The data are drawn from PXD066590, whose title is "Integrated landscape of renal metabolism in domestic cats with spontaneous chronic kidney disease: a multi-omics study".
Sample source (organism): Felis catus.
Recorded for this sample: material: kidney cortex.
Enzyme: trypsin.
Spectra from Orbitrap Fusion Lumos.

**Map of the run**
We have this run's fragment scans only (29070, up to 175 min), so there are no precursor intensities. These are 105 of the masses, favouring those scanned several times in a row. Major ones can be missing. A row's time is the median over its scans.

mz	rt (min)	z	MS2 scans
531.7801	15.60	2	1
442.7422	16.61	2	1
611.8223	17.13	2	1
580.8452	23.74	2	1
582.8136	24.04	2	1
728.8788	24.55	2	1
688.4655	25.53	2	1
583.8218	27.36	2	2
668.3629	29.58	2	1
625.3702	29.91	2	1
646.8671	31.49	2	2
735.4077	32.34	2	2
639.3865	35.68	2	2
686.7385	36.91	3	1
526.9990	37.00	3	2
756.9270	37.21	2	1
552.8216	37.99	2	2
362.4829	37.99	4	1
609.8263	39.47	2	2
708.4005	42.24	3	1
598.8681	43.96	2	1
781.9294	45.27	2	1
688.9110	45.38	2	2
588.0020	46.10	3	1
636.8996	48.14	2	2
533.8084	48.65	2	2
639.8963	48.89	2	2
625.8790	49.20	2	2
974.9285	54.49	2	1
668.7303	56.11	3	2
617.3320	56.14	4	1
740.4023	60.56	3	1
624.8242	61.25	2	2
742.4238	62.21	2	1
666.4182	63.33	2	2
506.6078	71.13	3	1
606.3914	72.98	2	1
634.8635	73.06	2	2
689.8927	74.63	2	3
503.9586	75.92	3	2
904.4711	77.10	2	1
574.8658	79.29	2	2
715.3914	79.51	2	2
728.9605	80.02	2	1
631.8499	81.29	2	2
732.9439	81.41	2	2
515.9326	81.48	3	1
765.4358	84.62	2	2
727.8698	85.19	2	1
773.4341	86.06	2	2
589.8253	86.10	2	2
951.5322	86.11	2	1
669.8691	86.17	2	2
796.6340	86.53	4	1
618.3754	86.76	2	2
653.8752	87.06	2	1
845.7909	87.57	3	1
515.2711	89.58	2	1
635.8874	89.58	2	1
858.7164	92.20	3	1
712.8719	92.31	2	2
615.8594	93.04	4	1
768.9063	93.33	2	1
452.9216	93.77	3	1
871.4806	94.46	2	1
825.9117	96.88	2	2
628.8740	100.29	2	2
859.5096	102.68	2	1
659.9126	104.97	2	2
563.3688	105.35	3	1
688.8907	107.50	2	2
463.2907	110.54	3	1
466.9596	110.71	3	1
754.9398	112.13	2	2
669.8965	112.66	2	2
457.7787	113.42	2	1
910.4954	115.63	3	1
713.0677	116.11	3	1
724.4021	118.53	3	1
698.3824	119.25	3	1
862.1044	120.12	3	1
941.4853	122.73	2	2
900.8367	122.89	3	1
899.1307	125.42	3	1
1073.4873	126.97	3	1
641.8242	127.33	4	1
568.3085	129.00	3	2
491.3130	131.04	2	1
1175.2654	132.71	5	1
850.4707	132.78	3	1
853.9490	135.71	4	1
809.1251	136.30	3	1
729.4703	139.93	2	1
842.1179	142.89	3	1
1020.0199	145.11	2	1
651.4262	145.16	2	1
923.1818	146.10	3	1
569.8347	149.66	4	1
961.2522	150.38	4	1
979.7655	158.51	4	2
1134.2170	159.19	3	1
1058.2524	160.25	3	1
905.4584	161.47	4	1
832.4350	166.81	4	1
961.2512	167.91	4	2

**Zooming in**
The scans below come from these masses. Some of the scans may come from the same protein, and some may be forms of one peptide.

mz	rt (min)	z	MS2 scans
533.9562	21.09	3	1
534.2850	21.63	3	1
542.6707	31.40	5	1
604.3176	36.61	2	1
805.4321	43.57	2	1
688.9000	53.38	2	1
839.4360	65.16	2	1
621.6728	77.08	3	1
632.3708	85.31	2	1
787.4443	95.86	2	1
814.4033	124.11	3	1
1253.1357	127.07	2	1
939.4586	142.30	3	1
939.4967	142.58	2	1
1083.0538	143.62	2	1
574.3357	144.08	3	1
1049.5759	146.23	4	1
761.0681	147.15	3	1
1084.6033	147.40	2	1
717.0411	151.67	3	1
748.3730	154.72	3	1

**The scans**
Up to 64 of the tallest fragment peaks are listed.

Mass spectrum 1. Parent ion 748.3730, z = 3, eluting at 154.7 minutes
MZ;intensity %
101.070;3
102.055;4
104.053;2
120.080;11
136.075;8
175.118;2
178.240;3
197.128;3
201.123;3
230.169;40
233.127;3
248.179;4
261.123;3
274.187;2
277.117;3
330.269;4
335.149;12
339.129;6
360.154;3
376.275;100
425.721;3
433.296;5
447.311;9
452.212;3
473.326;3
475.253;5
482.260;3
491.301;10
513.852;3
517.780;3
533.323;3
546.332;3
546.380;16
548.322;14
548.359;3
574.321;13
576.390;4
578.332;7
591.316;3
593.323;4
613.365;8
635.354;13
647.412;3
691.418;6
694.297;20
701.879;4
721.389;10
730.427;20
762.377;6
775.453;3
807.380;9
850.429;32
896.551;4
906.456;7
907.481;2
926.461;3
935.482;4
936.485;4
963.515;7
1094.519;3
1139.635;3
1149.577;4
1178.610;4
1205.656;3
Marked peaks:
175.118,y(1) +R
335.149,y(2) +C(cam)
694.297,y(5) +PFD
807.380,y(6) +L
906.456,y(7) +V
1094.519,y(9) +ST
475.253,b(3) +(tmt)-GGM
574.321,b(4) +V
721.389,b(5) +F
850.429,b(6) +E
963.515,b(7) +L
1149.577,b(9) +AD
360.154,internal-PFD
102.055,imm E
104.053,imm M
120.080,imm F
230.169,intact tag
Proposed sequence: (tmt)-GGMVFELADSTVLPFDC(cam)R
Chance of being right: 99%
From: Folate hydrolase 1 (FOLH1, A0ABI7Y0K5)

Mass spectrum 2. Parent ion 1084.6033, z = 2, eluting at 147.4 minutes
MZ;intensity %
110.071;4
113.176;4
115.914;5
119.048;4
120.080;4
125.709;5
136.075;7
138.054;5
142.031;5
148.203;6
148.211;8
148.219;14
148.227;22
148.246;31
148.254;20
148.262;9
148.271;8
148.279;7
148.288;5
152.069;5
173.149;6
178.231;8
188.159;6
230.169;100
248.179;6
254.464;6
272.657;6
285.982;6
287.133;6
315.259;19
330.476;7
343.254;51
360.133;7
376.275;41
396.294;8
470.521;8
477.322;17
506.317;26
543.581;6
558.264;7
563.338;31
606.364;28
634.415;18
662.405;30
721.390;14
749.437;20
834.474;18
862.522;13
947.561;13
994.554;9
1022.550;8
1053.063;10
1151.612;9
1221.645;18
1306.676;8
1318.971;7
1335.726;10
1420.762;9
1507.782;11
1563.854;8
Marked peaks:
376.275,y(1) +K(tmt)
477.322,y(2) +T
606.364,y(3) +E
721.390,y(4) +D
834.474,y(5) +L
947.561,y(6) +I
1306.676,y(9) +C(cam)QA
343.254,b(1) +(tmt)-L
506.317,b(2) +Y
563.338,b(3) +G
662.405,b(4) +V
749.437,b(5) +S
862.522,b(6) +L
1022.550,b(7) +C(cam)
1221.645,b(9) +QA
315.259,a(1)
634.415,a(4)
994.554,a(7)
360.133,internal-C(cam)QA
136.075,imm Y
230.169,intact tag
Proposed sequence: (tmt)-LYGVSLC(cam)QAILDETK(tmt)
Chance of being right: 99%
From: Annexin (ANXA1, A0ABI7YAP7)

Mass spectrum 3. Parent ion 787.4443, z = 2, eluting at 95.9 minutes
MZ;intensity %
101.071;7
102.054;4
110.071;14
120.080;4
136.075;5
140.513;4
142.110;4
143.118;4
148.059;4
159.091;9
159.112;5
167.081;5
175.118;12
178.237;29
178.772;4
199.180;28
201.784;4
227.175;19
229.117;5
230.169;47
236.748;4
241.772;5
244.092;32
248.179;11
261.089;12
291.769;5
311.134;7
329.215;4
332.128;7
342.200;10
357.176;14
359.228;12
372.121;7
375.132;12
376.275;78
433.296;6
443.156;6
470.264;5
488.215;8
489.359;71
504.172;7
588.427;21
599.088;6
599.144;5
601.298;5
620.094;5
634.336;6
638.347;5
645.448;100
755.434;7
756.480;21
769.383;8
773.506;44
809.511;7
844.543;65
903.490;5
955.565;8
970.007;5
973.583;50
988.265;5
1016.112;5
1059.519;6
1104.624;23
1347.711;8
Marked peaks:
376.275,y(1) +K(tmt)
489.359,y(2) +I
588.427,y(3) +V
645.448,y(4) +G
773.506,y(5) +Q
844.543,y(6) +A
973.583,y(7) +E
1104.624,y(8) +M
1347.711,y(10) +DQ
227.175,b(2) +LL
342.200,b(3) +D
470.264,b(4) +Q
601.298,b(5) +M
756.480,y(5)-NH3
199.180,a(2)
229.117,internal-LD
244.092,internal-DQ
261.089,internal-ME
332.128,internal-MEA
357.176,internal-LDQ
375.132,internal-DQM
488.215,internal-LDQM
504.172,internal-DQME
101.071,imm Q
102.054,imm E
230.169,intact tag
Proposed sequence: LLDQMEAQGVIK(tmt)
Chance of being right: 99%
From: Phosphoenolpyruvate carboxykinase, cytosolic [GTP] (PCK1, A0ABI7WKA3)

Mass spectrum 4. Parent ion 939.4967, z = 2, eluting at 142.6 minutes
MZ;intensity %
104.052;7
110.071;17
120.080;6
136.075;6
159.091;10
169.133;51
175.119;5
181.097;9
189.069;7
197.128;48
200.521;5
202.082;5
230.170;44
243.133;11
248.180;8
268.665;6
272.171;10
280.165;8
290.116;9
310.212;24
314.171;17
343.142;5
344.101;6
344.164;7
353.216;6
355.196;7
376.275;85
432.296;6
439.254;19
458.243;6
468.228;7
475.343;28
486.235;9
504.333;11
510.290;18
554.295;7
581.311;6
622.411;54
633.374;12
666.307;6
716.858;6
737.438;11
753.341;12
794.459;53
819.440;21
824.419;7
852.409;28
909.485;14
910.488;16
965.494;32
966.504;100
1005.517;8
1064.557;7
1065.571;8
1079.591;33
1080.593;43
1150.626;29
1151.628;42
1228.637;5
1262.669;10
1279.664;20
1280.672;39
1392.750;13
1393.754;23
Marked peaks:
376.275,y(1) +K(tmt)
475.343,y(2) +V
622.411,y(3) +F
737.438,y(4) +D
794.459,y(5) +G
909.485,y(6) +D
966.504,y(7) +G
1079.591,y(8) +L
1150.626,y(9) +A
1279.664,y(10) +E
1392.750,y(11) +L
189.069,b(2) +MG
290.116,b(3) +T
486.235,b(5) +PV
468.228,b(5)-H2O
581.311,b(6)-H2O
458.243,a(5)
169.133,internal-PV-CO
197.128,internal-PV
243.133,internal-LE
310.212,internal-PVL
314.171,internal-LEA
355.196,internal-GTPV
439.254,internal-PVLE
510.290,internal-PVLEA
104.052,imm M
120.080,imm F
230.170,intact tag
910.488,y(6)+i
1080.593,y(8)+i
1393.754,y(11)+i
Proposed sequence: MGTPVLEALGDGDFVK(tmt)
Chance of being right: 99%
From: Phosphoenolpyruvate carboxykinase, cytosolic [GTP] (PCK1, A0ABI7WKA3)

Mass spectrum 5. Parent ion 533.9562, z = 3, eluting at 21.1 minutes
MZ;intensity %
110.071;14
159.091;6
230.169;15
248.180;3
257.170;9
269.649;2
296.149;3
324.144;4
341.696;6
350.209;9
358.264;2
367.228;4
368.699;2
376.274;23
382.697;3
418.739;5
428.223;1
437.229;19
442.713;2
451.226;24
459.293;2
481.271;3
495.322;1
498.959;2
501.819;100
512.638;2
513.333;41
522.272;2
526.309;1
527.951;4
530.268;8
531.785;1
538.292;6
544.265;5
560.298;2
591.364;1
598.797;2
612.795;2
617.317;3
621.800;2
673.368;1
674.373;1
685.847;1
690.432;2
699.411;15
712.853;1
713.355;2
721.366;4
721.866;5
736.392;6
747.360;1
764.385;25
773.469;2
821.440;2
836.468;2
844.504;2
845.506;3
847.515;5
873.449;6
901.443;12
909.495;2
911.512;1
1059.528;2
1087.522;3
Marked peaks:
376.274,y(1) +K(tmt)
513.333,y(2) +H
257.170,y(2)²⁺
699.411,y(3) +W
350.209,y(3)²⁺
836.468,y(4) +H
418.739,y(4)²⁺
531.785,y(6)²⁺ +PE
560.298,y(7)²⁺ +G
617.317,y(8)²⁺ +N
367.228,b(1) +(tmt)-H
481.271,b(2) +N
538.292,b(3) +G
269.649,b(3)²⁺
764.385,b(5) +PE
382.697,b(5)²⁺
901.443,b(6) +H
451.226,b(6)²⁺
1087.522,b(7) +W
544.265,b(7)²⁺
612.795,b(8)²⁺ +H
358.264,y(1)-H2O
495.322,y(2)-H2O
341.696,y(3)-NH3²⁺
747.360,b(5)-NH3
442.713,b(6)-NH3²⁺
736.392,a(5)
873.449,a(6)
1059.528,a(7)
527.951,parent-H2O³⁺
296.149,internal-HW-CO
324.144,internal-HW
110.071,imm H
159.091,imm W
230.169,intact tag
Proposed sequence: (tmt)-HNGPEHWHK(tmt)
Chance of being right: 99%
From: Carbonic anhydrase (CA2, A0ABI7XXV4)

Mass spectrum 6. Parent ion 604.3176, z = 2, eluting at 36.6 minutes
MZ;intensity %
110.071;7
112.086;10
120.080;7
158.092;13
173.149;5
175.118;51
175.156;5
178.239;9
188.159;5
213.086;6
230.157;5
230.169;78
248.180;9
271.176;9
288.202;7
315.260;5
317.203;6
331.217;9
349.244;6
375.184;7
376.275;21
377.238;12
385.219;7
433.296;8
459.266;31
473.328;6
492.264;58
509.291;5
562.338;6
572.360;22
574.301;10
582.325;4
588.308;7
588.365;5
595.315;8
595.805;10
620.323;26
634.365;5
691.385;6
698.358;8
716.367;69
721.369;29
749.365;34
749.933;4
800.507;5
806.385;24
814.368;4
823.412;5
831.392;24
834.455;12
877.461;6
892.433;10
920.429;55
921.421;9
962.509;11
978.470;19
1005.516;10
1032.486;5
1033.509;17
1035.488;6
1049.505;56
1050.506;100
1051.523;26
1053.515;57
Marked peaks:
175.118,y(1) +R
288.202,y(2) +L
459.266,y(4) +GN
588.308,y(5) +E
716.367,y(6) +Q
831.392,y(7) +D
377.238,b(1) +(tmt)-F
492.264,b(2) +D
620.323,b(3) +Q
749.365,b(4) +E
806.385,b(5) +G
920.429,b(6) +N
1033.509,b(7) +L
158.092,y(1)-NH3
271.176,y(2)-NH3
385.219,y(3)-NH3
698.358,y(6)-H2O
814.368,y(7)-NH3
349.244,a(1)
721.369,a(4)
892.433,a(6)
1005.516,a(7)
595.315,parent-H2O²⁺
595.805,parent-NH3²⁺
112.086,imm R-NH3
120.080,imm F
230.169,intact tag
Proposed sequence: (tmt)-FDQEGNLR
Chance of being right: 99%
From: Phosphoenolpyruvate carboxykinase, cytosolic [GTP] (PCK1, A0ABI7WKA3)

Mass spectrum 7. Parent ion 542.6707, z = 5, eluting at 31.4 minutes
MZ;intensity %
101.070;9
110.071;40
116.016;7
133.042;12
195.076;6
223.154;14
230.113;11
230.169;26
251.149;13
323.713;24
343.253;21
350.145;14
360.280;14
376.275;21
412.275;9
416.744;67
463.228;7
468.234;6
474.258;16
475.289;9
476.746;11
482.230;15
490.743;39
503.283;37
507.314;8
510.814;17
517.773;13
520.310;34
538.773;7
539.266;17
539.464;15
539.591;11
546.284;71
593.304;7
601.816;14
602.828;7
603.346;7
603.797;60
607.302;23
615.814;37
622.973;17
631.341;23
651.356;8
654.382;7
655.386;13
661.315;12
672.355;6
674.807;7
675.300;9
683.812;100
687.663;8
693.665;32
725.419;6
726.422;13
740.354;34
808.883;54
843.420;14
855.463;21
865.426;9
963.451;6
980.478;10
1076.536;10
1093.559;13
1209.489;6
Marked peaks:
376.275,y(1) +K(tmt)
323.713,y(3)²⁺ +NR
416.744,y(5)²⁺ +GE
474.258,y(6)²⁺ +D
517.773,y(7)²⁺ +S
546.284,y(8)²⁺ +G
603.797,y(9)²⁺ +D
683.812,y(10)²⁺ +C(cam)
740.354,y(11)²⁺ +I
808.883,y(12)²⁺ +H
539.591,y(12)³⁺
865.426,y(13)²⁺ +I
622.973,y(14)³⁺ +H
661.315,y(15)³⁺ +D
693.665,y(16)³⁺ +P
343.253,b(1) +(tmt)-L
503.283,b(2) +C(cam)
631.341,b(3) +Q
843.420,b(5) +PD
980.478,b(6) +H
490.743,b(6)²⁺
1093.559,b(7) +I
615.814,b(8)²⁺ +H
672.355,b(9)²⁺ +I
674.807,y(10)-H2O²⁺
675.300,y(10)-NH3²⁺
963.451,b(6)-NH3
482.230,b(6)-NH3²⁺
1076.536,b(7)-NH3
538.773,b(7)-NH3²⁺
607.302,b(8)-NH3²⁺
475.289,a(2)
603.346,a(3)
539.266,parent-NH3⁵⁺
223.154,internal-HI-CO
251.149,internal-HI
350.145,internal-PDH
463.228,internal-PDHI
101.070,imm Q
110.071,imm H
133.042,imm C(cam)
230.169,intact tag
539.464,parent-NH3⁵⁺+i
Proposed sequence: (tmt)-LC(cam)QPDHIHIC(cam)DGSDGENRK(tmt)
Chance of being right: 99%
From: Phosphoenolpyruvate carboxykinase, cytosolic [GTP] (PCK1, A0ABI7WKA3)

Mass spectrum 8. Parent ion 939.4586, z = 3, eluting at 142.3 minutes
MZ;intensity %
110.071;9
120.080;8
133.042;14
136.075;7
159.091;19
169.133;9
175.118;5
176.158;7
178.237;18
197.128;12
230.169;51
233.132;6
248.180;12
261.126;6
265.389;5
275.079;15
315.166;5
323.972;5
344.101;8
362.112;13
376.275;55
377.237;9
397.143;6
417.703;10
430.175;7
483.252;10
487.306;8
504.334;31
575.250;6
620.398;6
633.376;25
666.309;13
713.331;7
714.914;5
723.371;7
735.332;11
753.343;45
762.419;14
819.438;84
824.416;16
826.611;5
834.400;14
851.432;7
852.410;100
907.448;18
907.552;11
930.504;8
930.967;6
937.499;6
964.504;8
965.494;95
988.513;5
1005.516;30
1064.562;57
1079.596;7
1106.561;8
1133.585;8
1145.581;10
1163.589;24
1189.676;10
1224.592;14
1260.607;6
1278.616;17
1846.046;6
Marked peaks:
376.275,y(1) +K(tmt)
504.334,y(2) +Q
633.376,y(3) +E
762.419,y(4) +E
819.438,y(5) +G
1005.516,y(6) +W
1106.561,y(7) +T
1163.589,y(8) +G
1278.616,y(9) +D
377.237,b(1) +(tmt)-F
666.309,b(3) +C(cam)E
753.343,b(4) +S
852.410,b(5) +V
965.494,b(6) +I
1064.562,b(7) +V
1224.592,b(8) +C(cam)
487.306,y(2)-NH3
1145.581,y(8)-H2O
1260.607,y(9)-H2O
735.332,b(4)-H2O
834.400,b(5)-H2O
824.416,a(5)
937.499,a(6)
275.079,internal-C(cam)N
315.166,internal-NSL
344.101,internal-C(cam)NS-H2O
362.112,internal-C(cam)NS
120.080,imm F
133.042,imm C(cam)
159.091,imm W
230.169,intact tag
Proposed sequence: (tmt)-FC(cam)ESVIVC(cam)NSLDGTWGEEQK(tmt)
Chance of being right: 99%
From: Galectin (LGALS2, A0ABI7ZHP8)

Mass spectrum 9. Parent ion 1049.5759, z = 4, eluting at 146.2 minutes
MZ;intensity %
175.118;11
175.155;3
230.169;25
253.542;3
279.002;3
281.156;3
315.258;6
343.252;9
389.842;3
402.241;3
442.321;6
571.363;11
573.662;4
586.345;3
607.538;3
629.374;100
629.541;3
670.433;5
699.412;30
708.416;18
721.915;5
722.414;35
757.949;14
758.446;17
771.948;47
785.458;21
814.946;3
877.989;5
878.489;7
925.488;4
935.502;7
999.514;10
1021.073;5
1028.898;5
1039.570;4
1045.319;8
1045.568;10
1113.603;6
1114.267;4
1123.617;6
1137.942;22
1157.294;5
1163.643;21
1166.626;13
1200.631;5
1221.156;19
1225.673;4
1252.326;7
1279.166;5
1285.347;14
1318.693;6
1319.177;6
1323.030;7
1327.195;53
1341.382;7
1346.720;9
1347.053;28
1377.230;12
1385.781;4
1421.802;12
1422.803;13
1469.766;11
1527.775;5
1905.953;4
Marked peaks:
175.118,y(1) +R
402.241,y(4) +GVA
699.412,y(7) +PSL
999.514,y(10) +GNE
1225.673,y(12) +II
1421.802,y(14) +PV
1163.643,y(22)²⁺
1221.156,y(23)²⁺ +D
1327.195,y(25)²⁺ +PD
1469.766,y(27)²⁺ +WV
343.252,b(1) +(tmt)-L
442.321,b(2) +V
571.363,b(3) +E
670.433,b(4) +V
785.458,b(5) +D
629.374,b(7)²⁺ +K(tmt)D
722.414,b(8)²⁺ +W
771.948,b(9)²⁺ +V
877.989,b(11)²⁺ +PD
935.502,b(12)²⁺ +D
925.488,b(20)³⁺
1318.693,y(25)-NH3²⁺
315.258,a(1)
1045.319,parent-NH3⁴⁺
230.169,intact tag
878.489,b(11)²⁺+i
1045.568,parent-NH3⁴⁺+i
1422.803,y(14)+i
Proposed sequence: (tmt)-LVEVDK(tmt)DWVPDDTNASLYVRPVIIGNEPSLGVAR
Chance of being right: 90%
From: Branched-chain-amino-acid aminotransferase (BCAT2, A0ABI8AA92)

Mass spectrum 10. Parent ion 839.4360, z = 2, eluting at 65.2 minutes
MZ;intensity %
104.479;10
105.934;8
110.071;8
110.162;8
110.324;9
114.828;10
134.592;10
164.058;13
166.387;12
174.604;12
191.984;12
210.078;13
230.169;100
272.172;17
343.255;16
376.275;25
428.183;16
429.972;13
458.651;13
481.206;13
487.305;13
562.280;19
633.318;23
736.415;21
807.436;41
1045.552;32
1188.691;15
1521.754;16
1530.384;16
Marked peaks:
376.275,y(1) +K(tmt)
736.415,y(4) +SSW
1045.552,y(7) +PPD
562.280,b(4)
633.318,b(5) +A
230.169,intact tag
Proposed sequence: (tmt)-MGGSAPPDSSWK(tmt)
Chance of being right: 80%
From: Folate hydrolase 1 (FOLH1, A0ABI7Y0K5), if the peptide is right

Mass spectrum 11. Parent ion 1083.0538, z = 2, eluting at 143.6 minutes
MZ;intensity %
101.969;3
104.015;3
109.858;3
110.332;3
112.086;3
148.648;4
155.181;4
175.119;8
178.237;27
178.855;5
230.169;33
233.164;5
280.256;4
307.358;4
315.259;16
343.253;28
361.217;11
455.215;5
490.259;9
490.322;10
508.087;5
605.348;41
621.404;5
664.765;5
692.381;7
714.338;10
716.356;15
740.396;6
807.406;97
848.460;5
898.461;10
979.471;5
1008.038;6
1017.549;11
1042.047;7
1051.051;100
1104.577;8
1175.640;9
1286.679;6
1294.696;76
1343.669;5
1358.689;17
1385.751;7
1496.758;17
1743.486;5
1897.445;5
Marked peaks:
175.119,y(1) +R
361.217,y(3) +VS
490.259,y(4) +E
716.356,y(6) +PE
1358.689,y(12)
343.253,b(1) +(tmt)-L
490.322,b(2) +F
605.348,b(3) +D
692.381,b(4) +S
807.406,b(5) +D
1017.549,b(7) +PI
1104.577,b(8) +S
898.461,y(8)-CH4SO
1294.696,y(12)-CH4SO
1496.758,y(14)-CH4SO
1286.679,b(10)-CH4SO
1385.751,b(11)-CH4SO
315.259,a(1)
1051.051,parent-CH4SO²⁺
455.215,internal-VPEE
112.086,imm R-NH3
230.169,intact tag
Proposed sequence: (tmt)-LFDSDPISVM(ox)VPEEVSR
Chance of being right: 99%
From: Clusterin (CLU, A0ABI7ZKA1)

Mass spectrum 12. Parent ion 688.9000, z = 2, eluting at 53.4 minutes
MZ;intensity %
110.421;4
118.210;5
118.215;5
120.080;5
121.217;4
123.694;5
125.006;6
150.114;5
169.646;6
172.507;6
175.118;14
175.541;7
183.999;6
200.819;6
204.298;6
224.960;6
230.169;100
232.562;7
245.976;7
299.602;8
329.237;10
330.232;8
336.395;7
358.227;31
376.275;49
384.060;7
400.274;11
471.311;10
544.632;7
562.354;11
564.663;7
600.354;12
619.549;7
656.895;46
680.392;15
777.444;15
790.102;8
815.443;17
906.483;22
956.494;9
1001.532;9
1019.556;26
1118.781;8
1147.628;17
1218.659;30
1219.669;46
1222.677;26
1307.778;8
Marked peaks:
376.275,y(1) +K(tmt)
562.354,y(2) +W
777.444,y(4) +SQ
906.483,y(5) +E
358.227,b(1) +(tmt)-Q
471.311,b(2) +I
600.354,b(3) +E
815.443,b(5) +SQ
330.232,a(1)
680.392,parent-NH3²⁺
230.169,intact tag
Proposed sequence: (tmt)-QIESQWK(tmt)
Chance of being right: 98%
From: Folate hydrolase 1 (FOLH1, A0ABI7Y0K5)

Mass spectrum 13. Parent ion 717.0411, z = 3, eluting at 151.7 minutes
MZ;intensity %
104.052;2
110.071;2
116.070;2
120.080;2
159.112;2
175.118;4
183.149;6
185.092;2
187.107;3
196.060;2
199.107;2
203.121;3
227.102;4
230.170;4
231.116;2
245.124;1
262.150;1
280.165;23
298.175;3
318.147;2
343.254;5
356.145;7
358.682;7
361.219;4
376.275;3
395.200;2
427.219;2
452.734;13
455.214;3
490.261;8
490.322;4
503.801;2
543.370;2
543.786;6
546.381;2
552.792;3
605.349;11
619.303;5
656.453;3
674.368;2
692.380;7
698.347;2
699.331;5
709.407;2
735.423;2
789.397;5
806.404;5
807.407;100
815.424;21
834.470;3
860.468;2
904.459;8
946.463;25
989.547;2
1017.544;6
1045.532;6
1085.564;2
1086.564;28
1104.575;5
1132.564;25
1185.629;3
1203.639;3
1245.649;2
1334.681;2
Against scan 11, this peptide measures about 15.99 Da lighter. The peaks in common include that scan's b(3), b(4), b(5), b(7), b(8), y(1), y(3) and y(4).
Marked peaks:
175.118,y(1) +R
262.150,y(2) +S
361.219,y(3) +V
490.261,y(4) +E
619.303,y(5) +E
358.682,y(6)²⁺ +P
815.424,y(7) +V
946.463,y(8) +M
1045.532,y(9) +V
1132.564,y(10) +S
1245.649,y(11) +I
343.254,b(1) +(tmt)-L
490.322,b(2) +F
605.349,b(3) +D
692.380,b(4) +S
807.407,b(5) +D
904.459,b(6) +P
1017.544,b(7) +I
1104.575,b(8) +S
1203.639,b(9) +V
1334.681,b(10) +M
245.124,y(2)-NH3
698.347,y(6)-H2O
699.331,y(6)-NH3
674.368,b(4)-H2O
789.397,b(5)-H2O
1086.564,b(8)-H2O
1185.629,b(9)-H2O
989.547,a(7)
159.112,internal-SV-CO
187.107,internal-SV
199.107,internal-PE-CO
203.121,internal-VM-CO
227.102,internal-PE
231.116,internal-VM
280.165,internal-PIS-H2O
298.175,internal-PIS
318.147,internal-SVM
356.145,internal-PEE
455.214,internal-VPEE
104.052,imm M
120.080,imm F
230.170,intact tag
Proposed sequence: (tmt)-LFDSDPISVMVPEEVSR
Chance of being right: 99%
From: Clusterin (CLU, A0ABI7ZKA1)

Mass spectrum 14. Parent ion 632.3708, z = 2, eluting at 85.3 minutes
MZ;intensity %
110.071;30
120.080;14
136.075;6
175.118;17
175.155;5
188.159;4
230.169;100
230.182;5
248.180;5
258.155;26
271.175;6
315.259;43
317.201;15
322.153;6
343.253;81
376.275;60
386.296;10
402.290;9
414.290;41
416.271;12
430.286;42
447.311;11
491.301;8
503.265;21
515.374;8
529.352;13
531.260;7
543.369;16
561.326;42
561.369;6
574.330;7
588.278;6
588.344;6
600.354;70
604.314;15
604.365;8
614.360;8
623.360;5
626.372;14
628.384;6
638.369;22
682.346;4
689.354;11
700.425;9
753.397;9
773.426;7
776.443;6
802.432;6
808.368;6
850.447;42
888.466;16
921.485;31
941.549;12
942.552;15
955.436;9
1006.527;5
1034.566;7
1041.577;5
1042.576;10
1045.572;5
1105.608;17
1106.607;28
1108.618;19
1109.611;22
Marked peaks:
376.275,y(1) +K(tmt)
491.301,y(2) +D
638.369,y(3) +F
753.397,y(4) +D
850.447,y(5) +P
921.485,y(6) +A
343.253,b(1) +(tmt)-L
414.290,b(2) +A
626.372,b(4) +PD
888.466,b(6) +FD
315.259,a(1)
386.296,a(2)
623.360,parent-H2O²⁺
120.080,imm F
230.169,intact tag
Proposed sequence: (tmt)-LAPDFDK(tmt)
Chance of being right: 99%
From: Dynamin-like GTPase OPA1, mitochondrial (OPA1, A0ABI7ZJL2)

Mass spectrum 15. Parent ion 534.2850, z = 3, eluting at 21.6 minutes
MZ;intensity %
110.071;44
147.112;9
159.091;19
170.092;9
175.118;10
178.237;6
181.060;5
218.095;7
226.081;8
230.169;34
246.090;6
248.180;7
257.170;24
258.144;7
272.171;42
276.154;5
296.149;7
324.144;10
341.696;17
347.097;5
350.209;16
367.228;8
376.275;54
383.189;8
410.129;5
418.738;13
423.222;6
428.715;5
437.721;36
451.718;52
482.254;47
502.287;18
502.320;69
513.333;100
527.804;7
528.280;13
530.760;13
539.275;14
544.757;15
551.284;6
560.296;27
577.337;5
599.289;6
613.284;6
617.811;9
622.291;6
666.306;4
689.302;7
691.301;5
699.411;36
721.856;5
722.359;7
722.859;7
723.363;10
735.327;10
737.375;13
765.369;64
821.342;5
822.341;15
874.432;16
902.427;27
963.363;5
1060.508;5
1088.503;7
Compared with scan 5, this peptide measures about 0.99 Da heavier. Recurring here: that scan's b(1), y(1), y(2), y(2)²⁺, y(3), y(3)²⁺, y(4)²⁺ and y(7)²⁺. Moved by the same mass, divided by the ion's charge: scan 5's b(2) to 482.254, b(3) to 539.275, b(5) to 765.369, b(5)²⁺ to 383.189, b(6) to 902.427.
Marked peaks:
376.275,y(1) +K(tmt)
513.333,y(2) +H
257.170,y(2)²⁺
699.411,y(3) +W
350.209,y(3)²⁺
418.738,y(4)²⁺ +H
560.296,y(7)²⁺ +GPE
617.811,y(8)²⁺ +N(deam)
367.228,b(1) +(tmt)-H
482.254,b(2) +N(deam)
539.275,b(3) +G
765.369,b(5) +PE
383.189,b(5)²⁺
902.427,b(6) +H
451.718,b(6)²⁺
1088.503,b(7) +W
544.757,b(7)²⁺
613.284,b(8)²⁺ +H
341.696,y(3)-NH3²⁺
737.375,a(5)
874.432,a(6)
1060.508,a(7)
528.280,parent-H2O³⁺
296.149,internal-HW-CO
324.144,internal-HW
110.071,imm H
159.091,imm W
230.169,intact tag
Proposed sequence: (tmt)-HN(deam)GPEHWHK(tmt)
Chance of being right: 99%
From: Carbonic anhydrase (CA2, A0ABI7XXV4)

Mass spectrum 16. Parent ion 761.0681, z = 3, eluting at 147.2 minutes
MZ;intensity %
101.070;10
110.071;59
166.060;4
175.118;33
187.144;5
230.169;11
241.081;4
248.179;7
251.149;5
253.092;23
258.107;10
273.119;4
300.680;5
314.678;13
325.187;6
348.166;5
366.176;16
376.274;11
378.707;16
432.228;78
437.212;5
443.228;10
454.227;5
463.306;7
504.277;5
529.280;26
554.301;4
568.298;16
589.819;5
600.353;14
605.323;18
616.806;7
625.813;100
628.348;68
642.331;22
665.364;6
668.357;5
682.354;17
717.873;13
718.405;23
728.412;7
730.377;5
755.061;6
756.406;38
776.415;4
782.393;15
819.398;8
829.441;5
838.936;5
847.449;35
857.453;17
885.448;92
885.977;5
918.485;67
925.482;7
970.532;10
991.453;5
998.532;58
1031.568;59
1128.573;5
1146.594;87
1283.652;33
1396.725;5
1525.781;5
Marked peaks:
175.118,y(1) +R
504.277,y(4) +TLD
605.323,y(5) +T
718.405,y(6) +I
847.449,y(7) +E
918.485,y(8) +A
1031.568,y(9) +L
1146.594,y(10) +D
1283.652,y(11) +H
642.331,y(11)²⁺
1525.781,y(13) +EL
925.482,y(16)²⁺ +PVQ
432.228,b(2) +(tmt)-SD
529.280,b(3) +P
628.348,b(4) +V
756.406,b(5) +Q
885.448,b(6) +E
998.532,b(7) +L
568.298,b(8)²⁺ +H
625.813,b(9)²⁺ +D
682.354,b(10)²⁺ +L
717.873,b(11)²⁺ +A
782.393,b(12)²⁺ +E
838.936,b(13)²⁺ +I
273.119,y(2)-NH3
829.441,y(7)-H2O
616.806,b(9)-H2O²⁺
600.353,a(4)
728.412,a(5)
857.453,a(6)
970.532,a(7)
755.061,parent-H2O³⁺
251.149,internal-LH
253.092,internal-HD
258.107,internal-QE
325.187,internal-PVQ
366.176,internal-LHD
437.212,internal-HDLA
454.227,internal-PVQE
101.070,imm Q
110.071,imm H
230.169,intact tag
Proposed sequence: (tmt)-SDPVQELHDLAEITTLDR
Chance of being right: 99%
From: Endoplasmic reticulum protein 44 (ERP44, A0ABI7X669)

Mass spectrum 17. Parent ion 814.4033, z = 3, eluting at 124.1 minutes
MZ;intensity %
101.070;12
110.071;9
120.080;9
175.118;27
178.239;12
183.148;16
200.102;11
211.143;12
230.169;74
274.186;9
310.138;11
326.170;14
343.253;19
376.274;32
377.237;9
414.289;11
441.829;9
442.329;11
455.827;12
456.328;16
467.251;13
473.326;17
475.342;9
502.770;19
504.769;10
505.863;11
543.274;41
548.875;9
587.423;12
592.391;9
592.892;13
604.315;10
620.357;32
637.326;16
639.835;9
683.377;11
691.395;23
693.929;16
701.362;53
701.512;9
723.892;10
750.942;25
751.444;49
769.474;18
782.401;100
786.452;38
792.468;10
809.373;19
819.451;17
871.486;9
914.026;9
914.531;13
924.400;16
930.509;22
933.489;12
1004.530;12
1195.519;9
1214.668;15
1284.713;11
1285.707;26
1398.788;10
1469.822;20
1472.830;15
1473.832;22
Marked peaks:
175.118,y(1) +R
274.186,y(2) +V
637.326,y(5) +FSE
809.373,y(7) +GD
924.400,y(8) +N(deam)
1195.519,y(11) +AAE
620.357,b(3) +(tmt)-NYI
691.395,b(4) +A
819.451,b(5) +Q
933.489,b(6) +N
1004.530,b(7) +A
101.070,imm Q
120.080,imm F
230.169,intact tag
Proposed sequence: (tmt)-NYIAQNAIEAAEN(deam)GDFSEVR
Chance of being right: 85%
Not ruled out: (tmt)-NYIAQNAIEAAENGDFSEVR picked at isotope +1 5%
From: Selenoprotein O (SELENOO, A0ABI7ZX50)

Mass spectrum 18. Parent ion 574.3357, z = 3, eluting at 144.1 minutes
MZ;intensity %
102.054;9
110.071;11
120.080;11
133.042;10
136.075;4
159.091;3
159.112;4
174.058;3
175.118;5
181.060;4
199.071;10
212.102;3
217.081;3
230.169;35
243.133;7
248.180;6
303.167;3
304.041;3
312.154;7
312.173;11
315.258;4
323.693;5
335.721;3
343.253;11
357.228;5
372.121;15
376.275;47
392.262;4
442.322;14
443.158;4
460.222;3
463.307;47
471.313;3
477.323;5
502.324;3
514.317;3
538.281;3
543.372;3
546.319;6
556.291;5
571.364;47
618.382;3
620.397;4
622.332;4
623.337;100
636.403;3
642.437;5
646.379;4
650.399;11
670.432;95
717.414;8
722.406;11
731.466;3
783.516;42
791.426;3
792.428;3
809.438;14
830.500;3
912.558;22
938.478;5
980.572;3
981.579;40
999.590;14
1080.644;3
Marked peaks:
376.275,y(1) +K(tmt)
463.307,y(2) +S
623.337,y(3) +C(cam)
312.173,y(3)²⁺
722.406,y(4) +V
809.438,y(5) +S
938.478,y(6) +E
343.253,b(1) +(tmt)-L
442.322,b(2) +V
571.364,b(3) +E
670.432,b(4) +V
783.516,b(5) +L
912.558,b(6) +E
999.590,b(7) +S
303.167,y(3)-H2O²⁺
791.426,y(5)-H2O
981.579,b(7)-H2O
1080.644,b(8)-H2O
315.258,a(1)
543.372,a(3)
642.437,a(4)
199.071,internal-ES-H2O
217.081,internal-ES
243.133,internal-LE
102.054,imm E
133.042,imm C(cam)
230.169,intact tag
792.428,y(5)-H2O+i
Proposed sequence: (tmt)-LVEVLESVC(cam)SK(tmt)
Chance of being right: 99%
From: protein disulfide-isomerase (CRELD1, A0ABI7WZ93)

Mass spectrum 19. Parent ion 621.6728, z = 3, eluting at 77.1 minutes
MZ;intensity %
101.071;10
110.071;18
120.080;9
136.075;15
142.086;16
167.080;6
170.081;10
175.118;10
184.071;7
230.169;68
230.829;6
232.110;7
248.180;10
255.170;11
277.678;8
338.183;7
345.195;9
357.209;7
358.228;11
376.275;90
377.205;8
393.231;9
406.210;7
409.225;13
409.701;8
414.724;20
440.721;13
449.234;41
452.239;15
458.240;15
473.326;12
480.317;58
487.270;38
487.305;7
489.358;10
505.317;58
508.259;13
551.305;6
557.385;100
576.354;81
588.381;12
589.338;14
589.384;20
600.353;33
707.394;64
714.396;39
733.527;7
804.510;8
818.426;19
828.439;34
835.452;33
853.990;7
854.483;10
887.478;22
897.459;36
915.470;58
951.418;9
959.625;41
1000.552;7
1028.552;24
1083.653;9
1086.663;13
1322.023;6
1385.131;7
Marked peaks:
376.275,y(1) +K(tmt)
505.317,y(2) +E
576.354,y(3) +A
707.394,y(4) +M
835.452,y(5) +Q
358.228,b(1) +(tmt)-Q
487.270,b(2) +E
600.353,b(3) +L
714.396,b(4) +N
828.439,b(5) +N
915.470,b(6) +S
1028.552,b(7) +L
487.305,y(2)-H2O
345.195,y(4)-H2O²⁺
818.426,y(5)-NH3
409.225,y(5)-H2O²⁺
897.459,b(6)-H2O
887.478,a(6)
101.071,imm Q
230.169,intact tag
Proposed sequence: (tmt)-QELNNSLQMAEK(tmt)
Chance of being right: 99%
From: Clusterin (CLU, A0ABI7ZKA1)

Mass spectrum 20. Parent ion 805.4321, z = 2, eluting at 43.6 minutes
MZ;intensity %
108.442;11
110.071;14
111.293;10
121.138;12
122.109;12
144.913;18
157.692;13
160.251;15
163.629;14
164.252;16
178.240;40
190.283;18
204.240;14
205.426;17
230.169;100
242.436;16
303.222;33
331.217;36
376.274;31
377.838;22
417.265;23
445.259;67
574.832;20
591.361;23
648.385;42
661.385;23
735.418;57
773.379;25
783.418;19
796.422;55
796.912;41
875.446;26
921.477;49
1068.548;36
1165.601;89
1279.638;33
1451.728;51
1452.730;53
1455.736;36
Marked peaks:
376.274,y(1) +K(tmt)
591.361,y(4) +GGT
648.385,y(5) +G
735.418,y(6) +S
921.477,y(8) +GE
1068.548,y(9) +F
1165.601,y(10) +P
1279.638,y(11) +N
331.217,b(1) +(tmt)-T
445.259,b(2) +N
875.446,b(6)
303.222,a(1)
417.265,a(2)
796.422,parent-H2O²⁺
796.912,parent-NH3²⁺
230.169,intact tag
Proposed sequence: (tmt)-TNPFGESGGGTK(tmt)
Chance of being right: 99%
From: Adaptor protein, phosphotyrosine interacting with PH domain and leucine zipper 1 (APPL1, A0ABI7ZPM7)

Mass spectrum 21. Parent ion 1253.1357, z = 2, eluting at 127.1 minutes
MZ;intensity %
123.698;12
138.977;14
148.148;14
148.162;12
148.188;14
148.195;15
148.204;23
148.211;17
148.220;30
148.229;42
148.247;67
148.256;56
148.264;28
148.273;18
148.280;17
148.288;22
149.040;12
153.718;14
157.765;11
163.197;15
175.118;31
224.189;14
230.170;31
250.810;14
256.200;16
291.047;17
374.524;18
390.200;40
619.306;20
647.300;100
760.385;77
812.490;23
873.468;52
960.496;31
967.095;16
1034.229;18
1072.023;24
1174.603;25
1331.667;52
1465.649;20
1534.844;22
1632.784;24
Marked peaks:
175.118,y(1) +R
812.490,y(7)
1331.667,y(12)
1632.784,y(15) +SVD
390.200,b(1) +(tmt)-C(cam)
647.300,b(3) +QE
760.385,b(4) +I
873.468,b(5) +L
960.496,b(6) +S
1174.603,b(8) +VD
619.306,a(3)
230.170,intact tag
Proposed sequence: (tmt)-C(cam)QEILSVDC(cam)SASNPSQVLLR
Chance of being right: 90%
From: Clusterin (CLU, A0ABI7ZKA1)

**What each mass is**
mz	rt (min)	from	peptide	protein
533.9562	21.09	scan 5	(tmt)-HNGPEHWHK(tmt)	CA2
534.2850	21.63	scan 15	(tmt)-HN(deam)GPEHWHK(tmt)	CA2
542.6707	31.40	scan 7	(tmt)-LC(cam)QPDHIHIC(cam)DGSDGENRK(tmt)	PCK1
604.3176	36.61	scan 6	(tmt)-FDQEGNLR	PCK1
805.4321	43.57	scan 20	(tmt)-TNPFGESGGGTK(tmt)	APPL1
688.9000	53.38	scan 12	(tmt)-QIESQWK(tmt)	FOLH1
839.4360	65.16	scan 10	(tmt)-MGGSAPPDSSWK(tmt) (uncertain)	FOLH1, if the peptide is right
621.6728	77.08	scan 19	(tmt)-QELNNSLQMAEK(tmt)	CLU
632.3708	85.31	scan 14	(tmt)-LAPDFDK(tmt)	OPA1
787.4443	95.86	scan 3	LLDQMEAQGVIK(tmt)	PCK1
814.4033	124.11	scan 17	(tmt)-NYIAQNAIEAAEN(deam)GDFSEVR	SELENOO
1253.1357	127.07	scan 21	(tmt)-C(cam)QEILSVDC(cam)SASNPSQVLLR	CLU
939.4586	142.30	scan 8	(tmt)-FC(cam)ESVIVC(cam)NSLDGTWGEEQK(tmt)	LGALS2
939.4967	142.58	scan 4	MGTPVLEALGDGDFVK(tmt)	PCK1
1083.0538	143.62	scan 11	(tmt)-LFDSDPISVM(ox)VPEEVSR	CLU
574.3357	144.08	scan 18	(tmt)-LVEVLESVC(cam)SK(tmt)	CRELD1
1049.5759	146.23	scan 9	(tmt)-LVEVDK(tmt)DWVPDDTNASLYVRPVIIGNEPSLGVAR	BCAT2
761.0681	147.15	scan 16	(tmt)-SDPVQELHDLAEITTLDR	ERP44
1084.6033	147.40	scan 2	(tmt)-LYGVSLC(cam)QAILDETK(tmt)	ANXA1
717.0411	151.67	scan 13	(tmt)-LFDSDPISVMVPEEVSR	CLU
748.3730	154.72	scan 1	(tmt)-GGMVFELADSTVLPFDC(cam)R	FOLH1

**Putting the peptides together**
- Scans 1 and 12: 2 peptides of Folate hydrolase 1 (FOLH1, A0ABI7Y0K5). These scans cover residues 96-102 and 582-599 of its 751 residues. Scan 10 may belong here too.
- Scans 3, 4, 6 and 7: 4 peptides of Phosphoenolpyruvate carboxykinase, cytosolic [GTP] (PCK1, A0ABI7WKA3). These scans cover residues 37-67, 176-191 and 317-324 of its 622 residues.
- Scans 11, 13, 19 and 21: 3 peptides of Clusterin (CLU, A0ABI7ZKA1). These scans cover residues 314-345 and 418-434 of its 458 residues.